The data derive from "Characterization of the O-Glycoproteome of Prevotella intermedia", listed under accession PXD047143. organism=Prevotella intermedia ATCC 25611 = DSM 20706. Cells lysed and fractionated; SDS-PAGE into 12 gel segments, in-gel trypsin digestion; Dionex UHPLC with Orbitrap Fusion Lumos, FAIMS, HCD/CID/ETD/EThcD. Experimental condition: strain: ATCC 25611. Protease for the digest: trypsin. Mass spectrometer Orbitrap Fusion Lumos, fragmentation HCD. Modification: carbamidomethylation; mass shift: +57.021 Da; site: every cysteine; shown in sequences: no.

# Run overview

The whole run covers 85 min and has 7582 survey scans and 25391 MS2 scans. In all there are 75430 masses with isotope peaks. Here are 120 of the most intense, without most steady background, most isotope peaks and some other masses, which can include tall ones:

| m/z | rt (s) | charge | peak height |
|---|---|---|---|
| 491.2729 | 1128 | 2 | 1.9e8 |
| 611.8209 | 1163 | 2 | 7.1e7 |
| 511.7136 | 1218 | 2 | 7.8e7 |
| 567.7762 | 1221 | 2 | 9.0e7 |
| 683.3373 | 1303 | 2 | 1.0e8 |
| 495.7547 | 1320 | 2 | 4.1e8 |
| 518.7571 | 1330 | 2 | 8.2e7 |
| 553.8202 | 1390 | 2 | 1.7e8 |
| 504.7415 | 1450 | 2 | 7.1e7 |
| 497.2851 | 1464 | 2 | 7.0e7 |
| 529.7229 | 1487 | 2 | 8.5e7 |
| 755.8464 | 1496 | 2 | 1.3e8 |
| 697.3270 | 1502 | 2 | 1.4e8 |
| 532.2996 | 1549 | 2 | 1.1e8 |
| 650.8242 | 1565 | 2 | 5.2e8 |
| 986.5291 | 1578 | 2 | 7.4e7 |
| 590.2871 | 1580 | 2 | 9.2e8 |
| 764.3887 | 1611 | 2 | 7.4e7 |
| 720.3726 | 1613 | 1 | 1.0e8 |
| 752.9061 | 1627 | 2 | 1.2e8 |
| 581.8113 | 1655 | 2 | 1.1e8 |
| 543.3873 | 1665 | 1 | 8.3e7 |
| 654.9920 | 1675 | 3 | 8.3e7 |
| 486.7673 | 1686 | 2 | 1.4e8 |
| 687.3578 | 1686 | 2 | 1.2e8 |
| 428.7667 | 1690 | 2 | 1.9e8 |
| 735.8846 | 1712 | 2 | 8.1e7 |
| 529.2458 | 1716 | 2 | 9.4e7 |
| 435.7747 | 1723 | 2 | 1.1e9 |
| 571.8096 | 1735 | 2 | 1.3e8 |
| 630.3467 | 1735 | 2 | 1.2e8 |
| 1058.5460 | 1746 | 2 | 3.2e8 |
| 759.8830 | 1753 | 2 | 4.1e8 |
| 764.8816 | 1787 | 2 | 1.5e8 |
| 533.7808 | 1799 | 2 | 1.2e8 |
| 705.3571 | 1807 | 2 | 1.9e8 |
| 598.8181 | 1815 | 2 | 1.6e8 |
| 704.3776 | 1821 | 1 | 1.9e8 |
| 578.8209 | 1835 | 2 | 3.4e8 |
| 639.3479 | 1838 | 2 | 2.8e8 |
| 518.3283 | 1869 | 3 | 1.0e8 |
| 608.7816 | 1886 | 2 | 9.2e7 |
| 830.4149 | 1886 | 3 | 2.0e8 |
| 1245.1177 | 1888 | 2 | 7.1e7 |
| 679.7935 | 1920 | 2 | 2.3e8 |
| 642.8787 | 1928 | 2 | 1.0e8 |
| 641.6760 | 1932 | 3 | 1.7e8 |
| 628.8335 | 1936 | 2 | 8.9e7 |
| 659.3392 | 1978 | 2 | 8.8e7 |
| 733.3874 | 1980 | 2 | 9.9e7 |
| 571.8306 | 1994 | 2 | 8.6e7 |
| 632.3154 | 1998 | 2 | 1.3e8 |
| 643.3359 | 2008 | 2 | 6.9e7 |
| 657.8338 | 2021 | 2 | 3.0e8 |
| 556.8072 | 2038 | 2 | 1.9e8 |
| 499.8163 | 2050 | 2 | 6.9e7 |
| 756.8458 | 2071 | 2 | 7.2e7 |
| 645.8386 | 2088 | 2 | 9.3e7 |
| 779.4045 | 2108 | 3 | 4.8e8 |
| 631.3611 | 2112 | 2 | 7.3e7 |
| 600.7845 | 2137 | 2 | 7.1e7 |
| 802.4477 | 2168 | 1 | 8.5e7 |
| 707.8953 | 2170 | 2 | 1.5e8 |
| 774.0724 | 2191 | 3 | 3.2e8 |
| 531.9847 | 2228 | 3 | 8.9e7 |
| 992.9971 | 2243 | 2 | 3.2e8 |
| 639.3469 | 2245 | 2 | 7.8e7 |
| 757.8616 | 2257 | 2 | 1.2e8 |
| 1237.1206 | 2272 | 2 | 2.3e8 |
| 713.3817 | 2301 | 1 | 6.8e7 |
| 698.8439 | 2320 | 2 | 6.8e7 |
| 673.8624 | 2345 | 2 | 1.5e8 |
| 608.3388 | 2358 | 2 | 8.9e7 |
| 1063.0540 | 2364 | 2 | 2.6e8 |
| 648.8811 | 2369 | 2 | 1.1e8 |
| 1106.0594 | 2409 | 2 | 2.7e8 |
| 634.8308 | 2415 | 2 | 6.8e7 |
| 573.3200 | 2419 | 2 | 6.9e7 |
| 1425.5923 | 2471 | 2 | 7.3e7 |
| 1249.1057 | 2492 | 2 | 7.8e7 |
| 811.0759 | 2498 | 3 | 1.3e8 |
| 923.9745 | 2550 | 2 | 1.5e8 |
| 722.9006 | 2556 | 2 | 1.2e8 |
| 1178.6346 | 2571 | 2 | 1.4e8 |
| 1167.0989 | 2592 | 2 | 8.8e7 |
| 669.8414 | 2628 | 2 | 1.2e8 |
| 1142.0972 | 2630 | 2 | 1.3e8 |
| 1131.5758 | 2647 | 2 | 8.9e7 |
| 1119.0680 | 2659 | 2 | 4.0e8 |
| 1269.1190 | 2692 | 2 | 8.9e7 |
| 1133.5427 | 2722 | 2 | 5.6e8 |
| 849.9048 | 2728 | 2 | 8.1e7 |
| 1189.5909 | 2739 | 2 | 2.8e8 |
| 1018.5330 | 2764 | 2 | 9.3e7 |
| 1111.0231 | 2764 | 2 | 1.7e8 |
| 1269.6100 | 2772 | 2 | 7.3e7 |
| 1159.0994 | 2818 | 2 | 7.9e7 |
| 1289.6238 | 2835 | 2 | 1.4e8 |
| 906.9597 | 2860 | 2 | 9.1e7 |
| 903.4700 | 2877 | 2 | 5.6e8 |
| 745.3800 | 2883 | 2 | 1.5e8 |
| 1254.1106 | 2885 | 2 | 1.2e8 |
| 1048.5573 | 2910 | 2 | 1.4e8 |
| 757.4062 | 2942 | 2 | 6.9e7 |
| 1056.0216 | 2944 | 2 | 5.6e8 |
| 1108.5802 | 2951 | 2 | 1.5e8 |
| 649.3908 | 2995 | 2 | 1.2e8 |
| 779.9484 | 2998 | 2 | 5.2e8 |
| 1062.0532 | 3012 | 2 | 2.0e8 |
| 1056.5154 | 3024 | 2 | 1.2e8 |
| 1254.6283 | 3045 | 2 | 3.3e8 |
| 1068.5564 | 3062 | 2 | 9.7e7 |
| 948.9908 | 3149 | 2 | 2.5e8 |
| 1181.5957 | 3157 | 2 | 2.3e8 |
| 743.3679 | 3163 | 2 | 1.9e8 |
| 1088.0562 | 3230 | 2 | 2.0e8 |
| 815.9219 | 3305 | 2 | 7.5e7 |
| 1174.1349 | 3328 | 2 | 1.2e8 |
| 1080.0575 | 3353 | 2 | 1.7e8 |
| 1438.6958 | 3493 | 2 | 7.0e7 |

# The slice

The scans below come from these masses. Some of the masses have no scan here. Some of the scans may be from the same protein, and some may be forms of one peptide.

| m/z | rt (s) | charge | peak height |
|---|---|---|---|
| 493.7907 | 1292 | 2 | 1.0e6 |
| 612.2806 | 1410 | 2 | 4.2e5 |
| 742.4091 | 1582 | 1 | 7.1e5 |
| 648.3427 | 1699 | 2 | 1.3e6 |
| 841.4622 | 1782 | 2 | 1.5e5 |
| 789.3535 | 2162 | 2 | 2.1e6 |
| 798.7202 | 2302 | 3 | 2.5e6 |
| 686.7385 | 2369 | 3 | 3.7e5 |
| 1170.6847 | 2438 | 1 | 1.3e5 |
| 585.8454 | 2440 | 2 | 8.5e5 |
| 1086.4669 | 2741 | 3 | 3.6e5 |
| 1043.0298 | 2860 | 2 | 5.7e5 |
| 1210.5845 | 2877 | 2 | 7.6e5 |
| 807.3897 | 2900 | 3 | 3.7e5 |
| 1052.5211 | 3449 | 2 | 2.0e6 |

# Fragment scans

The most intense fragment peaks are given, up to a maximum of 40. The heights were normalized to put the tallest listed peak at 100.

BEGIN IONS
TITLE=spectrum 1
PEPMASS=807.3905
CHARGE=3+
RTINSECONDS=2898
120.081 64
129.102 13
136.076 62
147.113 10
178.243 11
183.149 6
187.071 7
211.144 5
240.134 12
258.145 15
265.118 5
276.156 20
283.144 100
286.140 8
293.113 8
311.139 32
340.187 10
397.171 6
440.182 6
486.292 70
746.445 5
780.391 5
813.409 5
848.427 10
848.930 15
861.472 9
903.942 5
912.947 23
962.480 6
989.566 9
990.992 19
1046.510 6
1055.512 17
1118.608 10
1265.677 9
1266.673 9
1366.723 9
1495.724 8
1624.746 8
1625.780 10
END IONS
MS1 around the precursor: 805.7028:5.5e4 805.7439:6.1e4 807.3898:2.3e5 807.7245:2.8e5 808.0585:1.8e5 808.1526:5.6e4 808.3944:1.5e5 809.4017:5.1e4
Possible identities:
1. FYEGVEAEETFEKDFLPIEK 0.99
What each peak is: F immonium 120.08, y1-H2O 129.10, Y immonium 136.08, y1 147.11, internal-LP-CO 183.15, internal-EG 187.07, internal-LP 211.14, y2-H2O 258.15, internal-YE-CO 265.12, y2 276.16, a2 283.14, internal-EGV 286.14, internal-YE 293.11, b2 311.14, internal-PIE 340.19, b3 440.18, y4 486.29, y6 746.45, y14^2+ 848.43, y14^2+ iso1 848.93, y7 861.47, y15-H2O^2+ 903.94, y15^2+ 912.95, y16^2+ 962.48, y8 989.57, y17^2+ 990.99, y18-H2O^2+ 1046.51, y18^2+ 1055.51, y9 1118.61, y10 1265.68, y10 iso1 1266.67, y11 1366.72

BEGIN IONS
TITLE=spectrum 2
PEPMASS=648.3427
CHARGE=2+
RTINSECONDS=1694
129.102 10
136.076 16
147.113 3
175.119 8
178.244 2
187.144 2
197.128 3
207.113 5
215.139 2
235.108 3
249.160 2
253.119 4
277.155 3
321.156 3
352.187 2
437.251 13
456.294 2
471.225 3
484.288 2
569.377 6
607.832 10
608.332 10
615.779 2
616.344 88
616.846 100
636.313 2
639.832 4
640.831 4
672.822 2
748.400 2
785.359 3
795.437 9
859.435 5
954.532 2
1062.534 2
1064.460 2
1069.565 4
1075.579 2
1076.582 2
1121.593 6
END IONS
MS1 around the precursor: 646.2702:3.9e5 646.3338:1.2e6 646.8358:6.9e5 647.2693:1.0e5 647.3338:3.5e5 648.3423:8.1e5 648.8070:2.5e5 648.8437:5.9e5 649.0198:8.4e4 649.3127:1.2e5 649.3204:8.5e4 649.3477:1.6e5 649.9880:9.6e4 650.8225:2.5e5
Possible identities:
1. RVVEIM[Oxidation]DVYR 0.90
What each peak is: Y immonium 136.08, y1 175.12, y2-NH3 321.16, y3 437.25, a4 456.29, y7^2+ 471.23, b4 484.29, prec-CH4SO^2+ 616.34, prec-CH4SO^2+ iso1 616.85, prec-NH3^2+ 639.83, y6-CH4SO 748.40, b7-CH4SO 795.44, b7 859.44, y9-CH4SO 1075.58, y9-CH4SO iso1 1076.58

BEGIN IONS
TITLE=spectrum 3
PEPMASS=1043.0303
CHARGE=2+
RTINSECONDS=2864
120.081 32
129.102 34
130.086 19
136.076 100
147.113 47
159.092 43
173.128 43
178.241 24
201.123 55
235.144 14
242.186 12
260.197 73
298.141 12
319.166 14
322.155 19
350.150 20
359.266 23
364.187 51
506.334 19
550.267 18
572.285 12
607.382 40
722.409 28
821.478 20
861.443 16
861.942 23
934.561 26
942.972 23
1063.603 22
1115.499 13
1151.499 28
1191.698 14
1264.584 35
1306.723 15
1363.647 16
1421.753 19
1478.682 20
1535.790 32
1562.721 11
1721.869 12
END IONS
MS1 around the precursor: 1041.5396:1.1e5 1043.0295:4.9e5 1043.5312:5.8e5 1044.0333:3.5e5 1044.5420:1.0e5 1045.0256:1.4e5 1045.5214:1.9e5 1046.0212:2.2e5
Possible identities:
1. SLYWNDDKEIVDTFVIK 0.99
What each peak is: F immonium 120.08, y1-H2O 129.10, y1-NH3 130.09, Y immonium 136.08, y1 147.11, W immonium 159.09, a2 173.13, b2 201.12, y2-H2O 242.19, y2 260.20, internal-YW-CO 322.16, internal-YW 350.15, y3 359.27, b3 364.19, y4 506.33, b4 550.27, y5 607.38, y6 722.41, y7 821.48, y14^2+ 861.44, y14^2+ iso1 861.94, y8 934.56, y15^2+ 942.97, y9 1063.60, b9 1151.50, y10 1191.70, b10 1264.58, y11 1306.72, b11 1363.65, y12 1421.75, b12 1478.68, y13 1535.79, y14 1721.87

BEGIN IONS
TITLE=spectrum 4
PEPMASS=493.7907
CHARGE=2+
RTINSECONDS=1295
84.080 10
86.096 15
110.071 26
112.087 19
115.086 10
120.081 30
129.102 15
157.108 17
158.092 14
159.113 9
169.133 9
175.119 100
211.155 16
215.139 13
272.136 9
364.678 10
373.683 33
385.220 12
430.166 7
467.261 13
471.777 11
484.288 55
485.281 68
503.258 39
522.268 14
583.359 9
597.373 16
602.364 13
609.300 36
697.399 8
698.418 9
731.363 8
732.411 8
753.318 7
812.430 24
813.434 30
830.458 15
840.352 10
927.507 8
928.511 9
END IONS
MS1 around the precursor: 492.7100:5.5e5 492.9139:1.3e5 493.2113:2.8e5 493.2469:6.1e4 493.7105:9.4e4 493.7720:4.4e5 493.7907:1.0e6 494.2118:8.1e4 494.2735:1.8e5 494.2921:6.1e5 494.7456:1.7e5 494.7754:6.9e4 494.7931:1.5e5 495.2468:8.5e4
Possible identities:
1. RVEVLTNR 0.99
What each peak is: L/I immonium 86.10, R-NH3 immonium 112.09, y1-H2O 157.11, y1-NH3 158.09, y1 175.12, internal-LT 215.14, y2-NH3 272.14, b3 385.22, b4-NH3 467.26, b4 484.29, prec-NH3^2+ 485.28, b5 597.37, y5 602.36, b6 698.42

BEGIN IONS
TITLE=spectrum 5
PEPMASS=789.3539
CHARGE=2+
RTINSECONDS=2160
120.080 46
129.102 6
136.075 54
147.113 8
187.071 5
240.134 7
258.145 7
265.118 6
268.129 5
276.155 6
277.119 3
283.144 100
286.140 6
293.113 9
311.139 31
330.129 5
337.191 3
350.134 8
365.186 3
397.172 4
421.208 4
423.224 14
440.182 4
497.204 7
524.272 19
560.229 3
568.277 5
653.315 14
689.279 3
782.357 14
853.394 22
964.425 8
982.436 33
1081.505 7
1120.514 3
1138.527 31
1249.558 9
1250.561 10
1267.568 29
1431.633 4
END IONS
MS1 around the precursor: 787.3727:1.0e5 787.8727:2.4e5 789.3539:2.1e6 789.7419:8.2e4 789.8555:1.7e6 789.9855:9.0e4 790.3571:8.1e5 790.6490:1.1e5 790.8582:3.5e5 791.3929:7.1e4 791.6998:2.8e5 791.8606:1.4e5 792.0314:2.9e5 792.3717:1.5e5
Against scan 1, this peptide measures about 842.46 Da lighter. The peaks in common include scan 1's b2, b3, y1 and y2. Shifted by that mass: scan 1's y10 to 423.22 (y3 here), y11 to 524.27 (y4 here).
Possible identities:
1. FYEGVEAEETFEK 0.99
What each peak is: F immonium 120.08, y1-H2O 129.10, Y immonium 136.08, y1 147.11, internal-EG 187.07, y2-H2O 258.15, internal-YE-CO 265.12, internal-EGV-H2O 268.13, y2 276.16, internal-FE 277.12, a2 283.14, internal-EGV 286.14, internal-YE 293.11, b2 311.14, internal-EAE 330.13, internal-YEG 350.13, y3 423.22, b3 440.18, b4 497.20, y4 524.27, y5 653.32, y6 782.36, y7 853.39, y8-H2O 964.43, y8 982.44, y9 1081.51, y10-H2O 1120.51, y10 1138.53, y11-H2O 1249.56, y11-H2O iso1 1250.56, y11 1267.57

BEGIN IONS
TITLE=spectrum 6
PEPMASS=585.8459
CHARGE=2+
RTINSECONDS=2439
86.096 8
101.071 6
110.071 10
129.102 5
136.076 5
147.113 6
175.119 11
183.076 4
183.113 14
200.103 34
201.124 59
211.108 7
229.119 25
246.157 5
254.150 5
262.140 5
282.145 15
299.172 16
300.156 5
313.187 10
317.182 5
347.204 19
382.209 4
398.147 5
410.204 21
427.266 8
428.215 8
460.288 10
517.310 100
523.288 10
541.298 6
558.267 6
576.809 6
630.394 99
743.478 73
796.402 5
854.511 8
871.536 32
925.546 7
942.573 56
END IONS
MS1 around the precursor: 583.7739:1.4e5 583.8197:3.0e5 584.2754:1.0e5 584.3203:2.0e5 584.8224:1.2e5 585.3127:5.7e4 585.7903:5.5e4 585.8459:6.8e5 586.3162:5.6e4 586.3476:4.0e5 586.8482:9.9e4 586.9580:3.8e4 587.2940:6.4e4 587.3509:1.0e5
Possible identities:
1. EVAQLLGITAR 0.99
What each peak is: L/I immonium 86.10, Q immonium 101.07, y1 175.12, internal-AQ 200.10, a2 201.12, b2-H2O 211.11, b2 229.12, y2 246.16, b3-H2O 282.15, internal-VAQ 299.17, b3 300.16, internal-AQL 313.19, y3 347.20, b4-H2O 410.20, y8-H2O^2+ 427.27, b4 428.22, y4 460.29, y5 517.31, b5-H2O 523.29, b5 541.30, y6 630.39, y7 743.48, y8-NH3 854.51, y8 871.54, y9 942.57

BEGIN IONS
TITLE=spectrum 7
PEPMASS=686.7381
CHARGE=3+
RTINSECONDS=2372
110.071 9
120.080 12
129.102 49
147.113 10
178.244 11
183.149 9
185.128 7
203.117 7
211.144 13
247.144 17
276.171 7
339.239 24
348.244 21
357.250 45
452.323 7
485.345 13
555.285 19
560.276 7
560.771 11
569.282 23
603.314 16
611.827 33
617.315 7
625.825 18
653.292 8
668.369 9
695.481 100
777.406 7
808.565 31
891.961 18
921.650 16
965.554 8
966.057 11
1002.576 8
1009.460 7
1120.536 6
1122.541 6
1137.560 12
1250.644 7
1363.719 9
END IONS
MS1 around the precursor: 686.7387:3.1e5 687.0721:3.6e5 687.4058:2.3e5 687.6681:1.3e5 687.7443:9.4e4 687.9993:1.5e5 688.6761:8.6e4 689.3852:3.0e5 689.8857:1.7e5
Possible identities:
1. KFFDDKENLIIPIKPLK 0.99
What each peak is: F immonium 120.08, y1-H2O 129.10, y1 147.11, internal-IP-CO 183.15, b3-H2O^2+ 203.12, internal-IP 211.14, b2 276.17, y3-H2O 339.24, y6^2+ 348.24, y3 357.25, internal-IPIK 452.32, y4 485.35, b9-H2O^2+ 560.28, b9-NH3^2+ 560.77, b9^2+ 569.28, b10-NH3^2+ 617.32, b10^2+ 625.83, b5 653.29, y6 695.48, y7 808.57, y8 921.65, y16^2+ 965.55, y16^2+ iso1 966.06, b9-NH3 1120.54, b9 1137.56, b10 1250.64, b11 1363.72

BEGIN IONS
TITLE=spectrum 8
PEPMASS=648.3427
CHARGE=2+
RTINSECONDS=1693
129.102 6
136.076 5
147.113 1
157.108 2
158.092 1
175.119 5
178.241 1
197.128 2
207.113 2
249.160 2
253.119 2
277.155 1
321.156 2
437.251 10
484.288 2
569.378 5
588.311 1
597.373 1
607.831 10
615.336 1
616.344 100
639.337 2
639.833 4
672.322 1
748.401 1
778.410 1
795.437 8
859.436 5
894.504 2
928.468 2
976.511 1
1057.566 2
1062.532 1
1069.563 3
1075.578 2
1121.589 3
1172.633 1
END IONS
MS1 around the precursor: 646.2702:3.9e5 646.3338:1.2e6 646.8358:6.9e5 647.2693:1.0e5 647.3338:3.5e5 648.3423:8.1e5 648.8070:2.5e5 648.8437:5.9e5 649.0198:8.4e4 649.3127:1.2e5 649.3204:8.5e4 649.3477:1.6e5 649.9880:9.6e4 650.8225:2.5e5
Same precursor as scan 2 and at about the same time. Recurring here: that scan's b4, b7, y1 and y3.
Possible identities:
1. RVVEIM[Oxidation]DVYR 0.90
What each peak is: Y immonium 136.08, y1-H2O 157.11, y1-NH3 158.09, y1 175.12, y2-NH3 321.16, y3 437.25, b4 484.29, a5 569.38, b5 597.37, prec-CH4SO^2+ 616.34, prec-H2O^2+ 639.34, prec-NH3^2+ 639.83, y6-CH4SO 748.40, b7-CH4SO 795.44, b7 859.44, b8-CH4SO 894.50, y8-CH4SO 976.51, b9-CH4SO 1057.57, y9-CH4SO 1075.58

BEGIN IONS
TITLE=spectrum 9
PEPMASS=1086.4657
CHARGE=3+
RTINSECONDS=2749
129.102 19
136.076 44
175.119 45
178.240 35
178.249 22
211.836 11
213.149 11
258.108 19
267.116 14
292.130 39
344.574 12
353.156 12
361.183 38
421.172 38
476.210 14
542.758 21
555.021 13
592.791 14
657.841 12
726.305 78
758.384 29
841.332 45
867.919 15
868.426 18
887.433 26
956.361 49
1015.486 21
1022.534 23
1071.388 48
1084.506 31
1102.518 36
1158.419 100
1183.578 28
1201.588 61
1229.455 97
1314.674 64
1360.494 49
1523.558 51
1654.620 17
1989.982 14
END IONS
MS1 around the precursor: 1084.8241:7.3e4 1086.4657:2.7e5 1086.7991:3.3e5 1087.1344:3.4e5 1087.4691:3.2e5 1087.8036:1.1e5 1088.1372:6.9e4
Possible identities:
1. KLCDQIEQSVIYQEYMASDDDSYDADR 0.99
What each peak is: Y immonium 136.08, y1 175.12, internal-EQ 258.11, internal-YQ 292.13, y3 361.18, y7^2+ 421.17, y4 476.21, b9-H2O^2+ 542.76, b11^2+ 657.84, y6 726.31, b6 758.38, y7 841.33, b14^2+ 867.92, b14^2+ iso1 868.43, b7 887.43, y8 956.36, b8 1015.49, y9 1071.39, b9-H2O 1084.51, b9 1102.52, y10 1158.42, b10-H2O 1183.58, b10 1201.59, y11 1229.46, b11 1314.67, y12 1360.49, y13 1523.56

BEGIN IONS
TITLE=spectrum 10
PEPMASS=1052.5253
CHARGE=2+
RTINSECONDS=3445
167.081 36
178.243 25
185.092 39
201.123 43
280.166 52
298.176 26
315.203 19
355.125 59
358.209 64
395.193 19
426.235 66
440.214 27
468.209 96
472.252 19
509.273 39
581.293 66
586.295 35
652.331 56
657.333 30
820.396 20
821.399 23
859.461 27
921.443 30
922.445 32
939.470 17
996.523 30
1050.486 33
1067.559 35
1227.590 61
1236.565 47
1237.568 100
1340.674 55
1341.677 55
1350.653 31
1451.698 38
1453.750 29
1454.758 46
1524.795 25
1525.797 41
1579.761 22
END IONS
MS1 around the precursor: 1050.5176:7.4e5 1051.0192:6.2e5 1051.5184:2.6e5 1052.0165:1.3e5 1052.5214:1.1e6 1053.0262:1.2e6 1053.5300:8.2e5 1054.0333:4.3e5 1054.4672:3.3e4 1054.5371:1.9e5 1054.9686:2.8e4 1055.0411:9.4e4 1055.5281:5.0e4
Possible identities:
1. DIPSLQTLWETYANNPNK 0.90
What each peak is: a2 201.12, a3 298.18, y3 358.21, b4-H2O 395.19, internal-PSLQ 426.24, y4 472.25, y5 586.30, y6 657.33, y7 820.40, y8 921.44, y8 iso1 922.45, y9 1050.49, y10 1236.57

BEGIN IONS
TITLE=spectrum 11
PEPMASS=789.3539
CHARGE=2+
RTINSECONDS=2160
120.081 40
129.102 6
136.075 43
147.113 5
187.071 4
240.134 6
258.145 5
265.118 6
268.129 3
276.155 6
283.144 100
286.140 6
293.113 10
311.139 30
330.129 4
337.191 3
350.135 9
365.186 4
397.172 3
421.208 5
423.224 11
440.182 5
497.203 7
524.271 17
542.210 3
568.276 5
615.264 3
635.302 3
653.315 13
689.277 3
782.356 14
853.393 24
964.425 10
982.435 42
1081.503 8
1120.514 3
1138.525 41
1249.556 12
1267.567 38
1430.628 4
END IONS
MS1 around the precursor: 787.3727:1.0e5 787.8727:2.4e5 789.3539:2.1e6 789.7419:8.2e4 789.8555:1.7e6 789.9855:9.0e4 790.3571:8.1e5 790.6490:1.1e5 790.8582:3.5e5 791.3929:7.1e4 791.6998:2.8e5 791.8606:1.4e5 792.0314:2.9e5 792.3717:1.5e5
Same precursor as scan 5 and at about the same time. Recurring here: scan 5's y4, y5, y6, y7, y8, y9, y10 and y11.
Possible identities:
1. FYEGVEAEETFEK 0.99
What each peak is: F immonium 120.08, y1-H2O 129.10, Y immonium 136.08, y1 147.11, internal-EG 187.07, y2-H2O 258.15, internal-YE-CO 265.12, internal-EGV-H2O 268.13, y2 276.16, a2 283.14, internal-EGV 286.14, internal-YE 293.11, b2 311.14, internal-EAE 330.13, internal-YEG 350.14, y3 423.22, b3 440.18, b4 497.20, y4 524.27, y5-H2O 635.30, y5 653.32, y6 782.36, y7 853.39, y8-H2O 964.43, y8 982.44, y9 1081.50, y10-H2O 1120.51, y10 1138.53, y11-H2O 1249.56, y11 1267.57, y12 1430.63

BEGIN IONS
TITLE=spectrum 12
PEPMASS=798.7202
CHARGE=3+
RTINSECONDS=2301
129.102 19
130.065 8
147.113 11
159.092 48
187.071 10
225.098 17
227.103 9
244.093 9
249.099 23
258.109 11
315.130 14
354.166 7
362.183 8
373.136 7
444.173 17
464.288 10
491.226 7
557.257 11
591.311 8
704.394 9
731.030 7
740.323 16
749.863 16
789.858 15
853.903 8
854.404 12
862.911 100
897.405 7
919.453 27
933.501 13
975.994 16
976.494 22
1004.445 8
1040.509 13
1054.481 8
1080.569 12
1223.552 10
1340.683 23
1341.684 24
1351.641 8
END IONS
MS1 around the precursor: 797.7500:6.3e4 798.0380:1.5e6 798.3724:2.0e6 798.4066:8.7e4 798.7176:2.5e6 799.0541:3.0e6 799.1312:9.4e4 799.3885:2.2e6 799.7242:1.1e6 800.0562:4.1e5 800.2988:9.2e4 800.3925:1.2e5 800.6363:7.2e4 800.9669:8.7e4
Possible identities:
1. ADQELLPEFKDEEDRDFAVK 0.99
What each peak is: y1-H2O 129.10, y1 147.11, b2 187.07, internal-PE 227.10, internal-DQ 244.09, internal-QE 258.11, b3 315.13, internal-DQE 373.14, b4 444.17, y4 464.29, b5 557.26, y12^2+ 749.86, y14-H2O^2+ 853.90, y14-NH3^2+ 854.40, y14^2+ 862.91, y15^2+ 919.45, y16^2+ 975.99, y16^2+ iso1 976.49, y17^2+ 1040.51, y10 1223.55, y11 1351.64

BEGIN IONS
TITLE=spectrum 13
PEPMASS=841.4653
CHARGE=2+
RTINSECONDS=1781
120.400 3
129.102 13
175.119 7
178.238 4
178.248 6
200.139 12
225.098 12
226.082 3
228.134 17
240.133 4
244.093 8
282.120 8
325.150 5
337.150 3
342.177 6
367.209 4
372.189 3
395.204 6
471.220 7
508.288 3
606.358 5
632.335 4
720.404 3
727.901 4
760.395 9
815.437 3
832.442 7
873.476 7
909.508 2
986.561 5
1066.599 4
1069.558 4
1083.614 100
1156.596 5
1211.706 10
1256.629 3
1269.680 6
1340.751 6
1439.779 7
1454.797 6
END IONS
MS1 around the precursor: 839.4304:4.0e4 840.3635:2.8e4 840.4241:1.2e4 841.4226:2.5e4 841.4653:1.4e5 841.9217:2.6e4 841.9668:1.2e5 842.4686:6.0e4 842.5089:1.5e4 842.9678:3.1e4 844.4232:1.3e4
Possible identities:
1. NLNEKPLIQTQIDR 0.99
What each peak is: y1 175.12, a2 200.14, internal-NE-H2O 226.08, b2 228.13, internal-NE 244.09, b3-NH3 325.15, b3 342.18, internal-NEK 372.19, b4 471.22, y10^2+ 606.36, y5 632.34, y12^2+ 727.90, y6 760.40, y7 873.48, y8 986.56, y9 1083.61, y10 1211.71, y11 1340.75, y12 1454.80

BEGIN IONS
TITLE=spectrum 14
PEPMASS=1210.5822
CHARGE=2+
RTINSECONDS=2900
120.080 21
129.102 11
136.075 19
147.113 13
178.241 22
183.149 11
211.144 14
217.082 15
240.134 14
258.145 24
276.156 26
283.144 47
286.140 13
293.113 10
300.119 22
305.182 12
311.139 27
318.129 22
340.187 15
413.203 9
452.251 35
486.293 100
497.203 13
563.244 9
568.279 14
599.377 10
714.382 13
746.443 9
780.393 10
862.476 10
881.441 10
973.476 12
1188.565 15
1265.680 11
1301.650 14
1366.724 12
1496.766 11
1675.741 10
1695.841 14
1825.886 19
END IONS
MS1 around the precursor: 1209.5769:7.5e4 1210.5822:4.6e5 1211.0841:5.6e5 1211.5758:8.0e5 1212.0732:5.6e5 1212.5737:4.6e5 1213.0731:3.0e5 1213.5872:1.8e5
Same neutral mass as scan 1, in a different charge state and at about the same time. Shared peaks include that scan's b2, y1, y2, y4, y6, y10 and y11.
Possible identities:
1. FYEGVEAEETFEKDFLPIEK 0.99
What each peak is: F immonium 120.08, y1-H2O 129.10, Y immonium 136.08, y1 147.11, internal-LP-CO 183.15, internal-LP 211.14, y2-H2O 258.15, y2 276.16, a2 283.14, internal-EGV 286.14, internal-YE 293.11, b2 311.14, internal-PIE 340.19, y4 486.29, b4 497.20, y5 599.38, y6 746.44, y10 1265.68, y11 1366.72, y14 1695.84
Apparently also in the isolation window: SETISTQDM[Oxidation]QLNTGWYVFGTK, 2+, precursor 1211.57. Ions: b2 217.08, y3 305.18, b3 318.13, y4 452.25, y6 714.38

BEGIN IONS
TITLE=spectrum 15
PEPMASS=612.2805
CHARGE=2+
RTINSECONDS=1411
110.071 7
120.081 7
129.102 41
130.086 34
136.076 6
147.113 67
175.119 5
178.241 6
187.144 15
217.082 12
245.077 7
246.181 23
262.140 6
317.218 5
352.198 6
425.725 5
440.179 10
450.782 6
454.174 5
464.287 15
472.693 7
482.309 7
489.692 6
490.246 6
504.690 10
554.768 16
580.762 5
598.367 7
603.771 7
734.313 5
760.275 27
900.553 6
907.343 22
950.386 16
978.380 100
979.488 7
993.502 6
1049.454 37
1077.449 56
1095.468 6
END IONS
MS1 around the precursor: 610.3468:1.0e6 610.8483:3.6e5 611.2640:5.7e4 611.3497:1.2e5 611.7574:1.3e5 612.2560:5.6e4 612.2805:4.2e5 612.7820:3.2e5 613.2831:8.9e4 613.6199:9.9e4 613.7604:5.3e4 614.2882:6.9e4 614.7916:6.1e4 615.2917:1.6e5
Possible identities:
1. DEEDRDFAVK 0.99
What each peak is: F immonium 120.08, y1-H2O 129.10, y1-NH3 130.09, y1 147.11, a2 217.08, b2 245.08, y2 246.18, y3 317.22, y7^2+ 425.73, b7^2+ 454.17, y4 464.29, b8^2+ 489.69, y8^2+ 490.25, y9^2+ 554.77, prec-NH3^2+ 603.77, b6 760.28, b7 907.34, a8 950.39, b8 978.38, y8 979.49, a9 1049.45, b9 1077.45

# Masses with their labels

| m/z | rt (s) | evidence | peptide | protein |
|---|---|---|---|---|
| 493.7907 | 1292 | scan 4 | RVEVLTNR | Transcription termination protein NusB (A0AAD1BJ31) |
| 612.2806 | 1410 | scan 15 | DEEDRDFAVK | Transcription termination protein NusB (A0AAD1BJ31) |
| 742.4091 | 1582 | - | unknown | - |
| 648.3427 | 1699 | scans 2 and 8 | RVVEIM[Oxidation]DVYR | Uncharacterized protein (A0A0S3UK53) |
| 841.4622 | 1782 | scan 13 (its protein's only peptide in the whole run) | NLNEKPLIQTQIDR | PglZ domain-containing protein (A0A2D3LJR5) (rests on one peptide) |
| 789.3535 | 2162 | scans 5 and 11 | FYEGVEAEETFEK | Uncharacterized protein (A0A0S3UK53) |
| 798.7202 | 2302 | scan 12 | ADQELLPEFKDEEDRDFAVK | Transcription termination protein NusB (A0AAD1BJ31) |
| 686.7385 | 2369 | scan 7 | KFFDDKENLIIPIKPLK | GNAT family N-acetyltransferase (A0A2A6EFU0) |
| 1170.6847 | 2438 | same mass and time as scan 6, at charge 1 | EVAQLLGITAR | Uncharacterized protein (A0A0S3UK53) |
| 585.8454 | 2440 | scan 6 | EVAQLLGITAR | Uncharacterized protein (A0A0S3UK53) |
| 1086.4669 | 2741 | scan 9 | KLCDQIEQSVIYQEYMASDDDSYDADR | Transcription termination protein NusB (A0AAD1BJ31) |
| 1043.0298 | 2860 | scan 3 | SLYWNDDKEIVDTFVIK | Transcription termination protein NusB (A0AAD1BJ31) |
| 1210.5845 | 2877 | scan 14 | FYEGVEAEETFEKDFLPIEK | Uncharacterized protein (A0A0S3UK53) |
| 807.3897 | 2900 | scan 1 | FYEGVEAEETFEKDFLPIEK | Uncharacterized protein (A0A0S3UK53) |
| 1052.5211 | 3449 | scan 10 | DIPSLQTLWETYANNPNK | Uncharacterized protein (A0A0S3UK53) |

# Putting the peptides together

- Scans 1, 2, 5, 6, 8, 10, 11 and 14: 5 peptides of Uncharacterized protein (PIOMA14_I_1367, A0A0S3UK53). These scans cover residues 59-76, 96-115 and 148-168 of its 215 residues.
- Scans 3, 4, 9, 12 and 15: 5 peptides of Transcription termination protein NusB (PI172_1550, A0AAD1BJ31). These scans cover residues 97-104, 152-178, 203-219 and 230-249 of its 392 residues.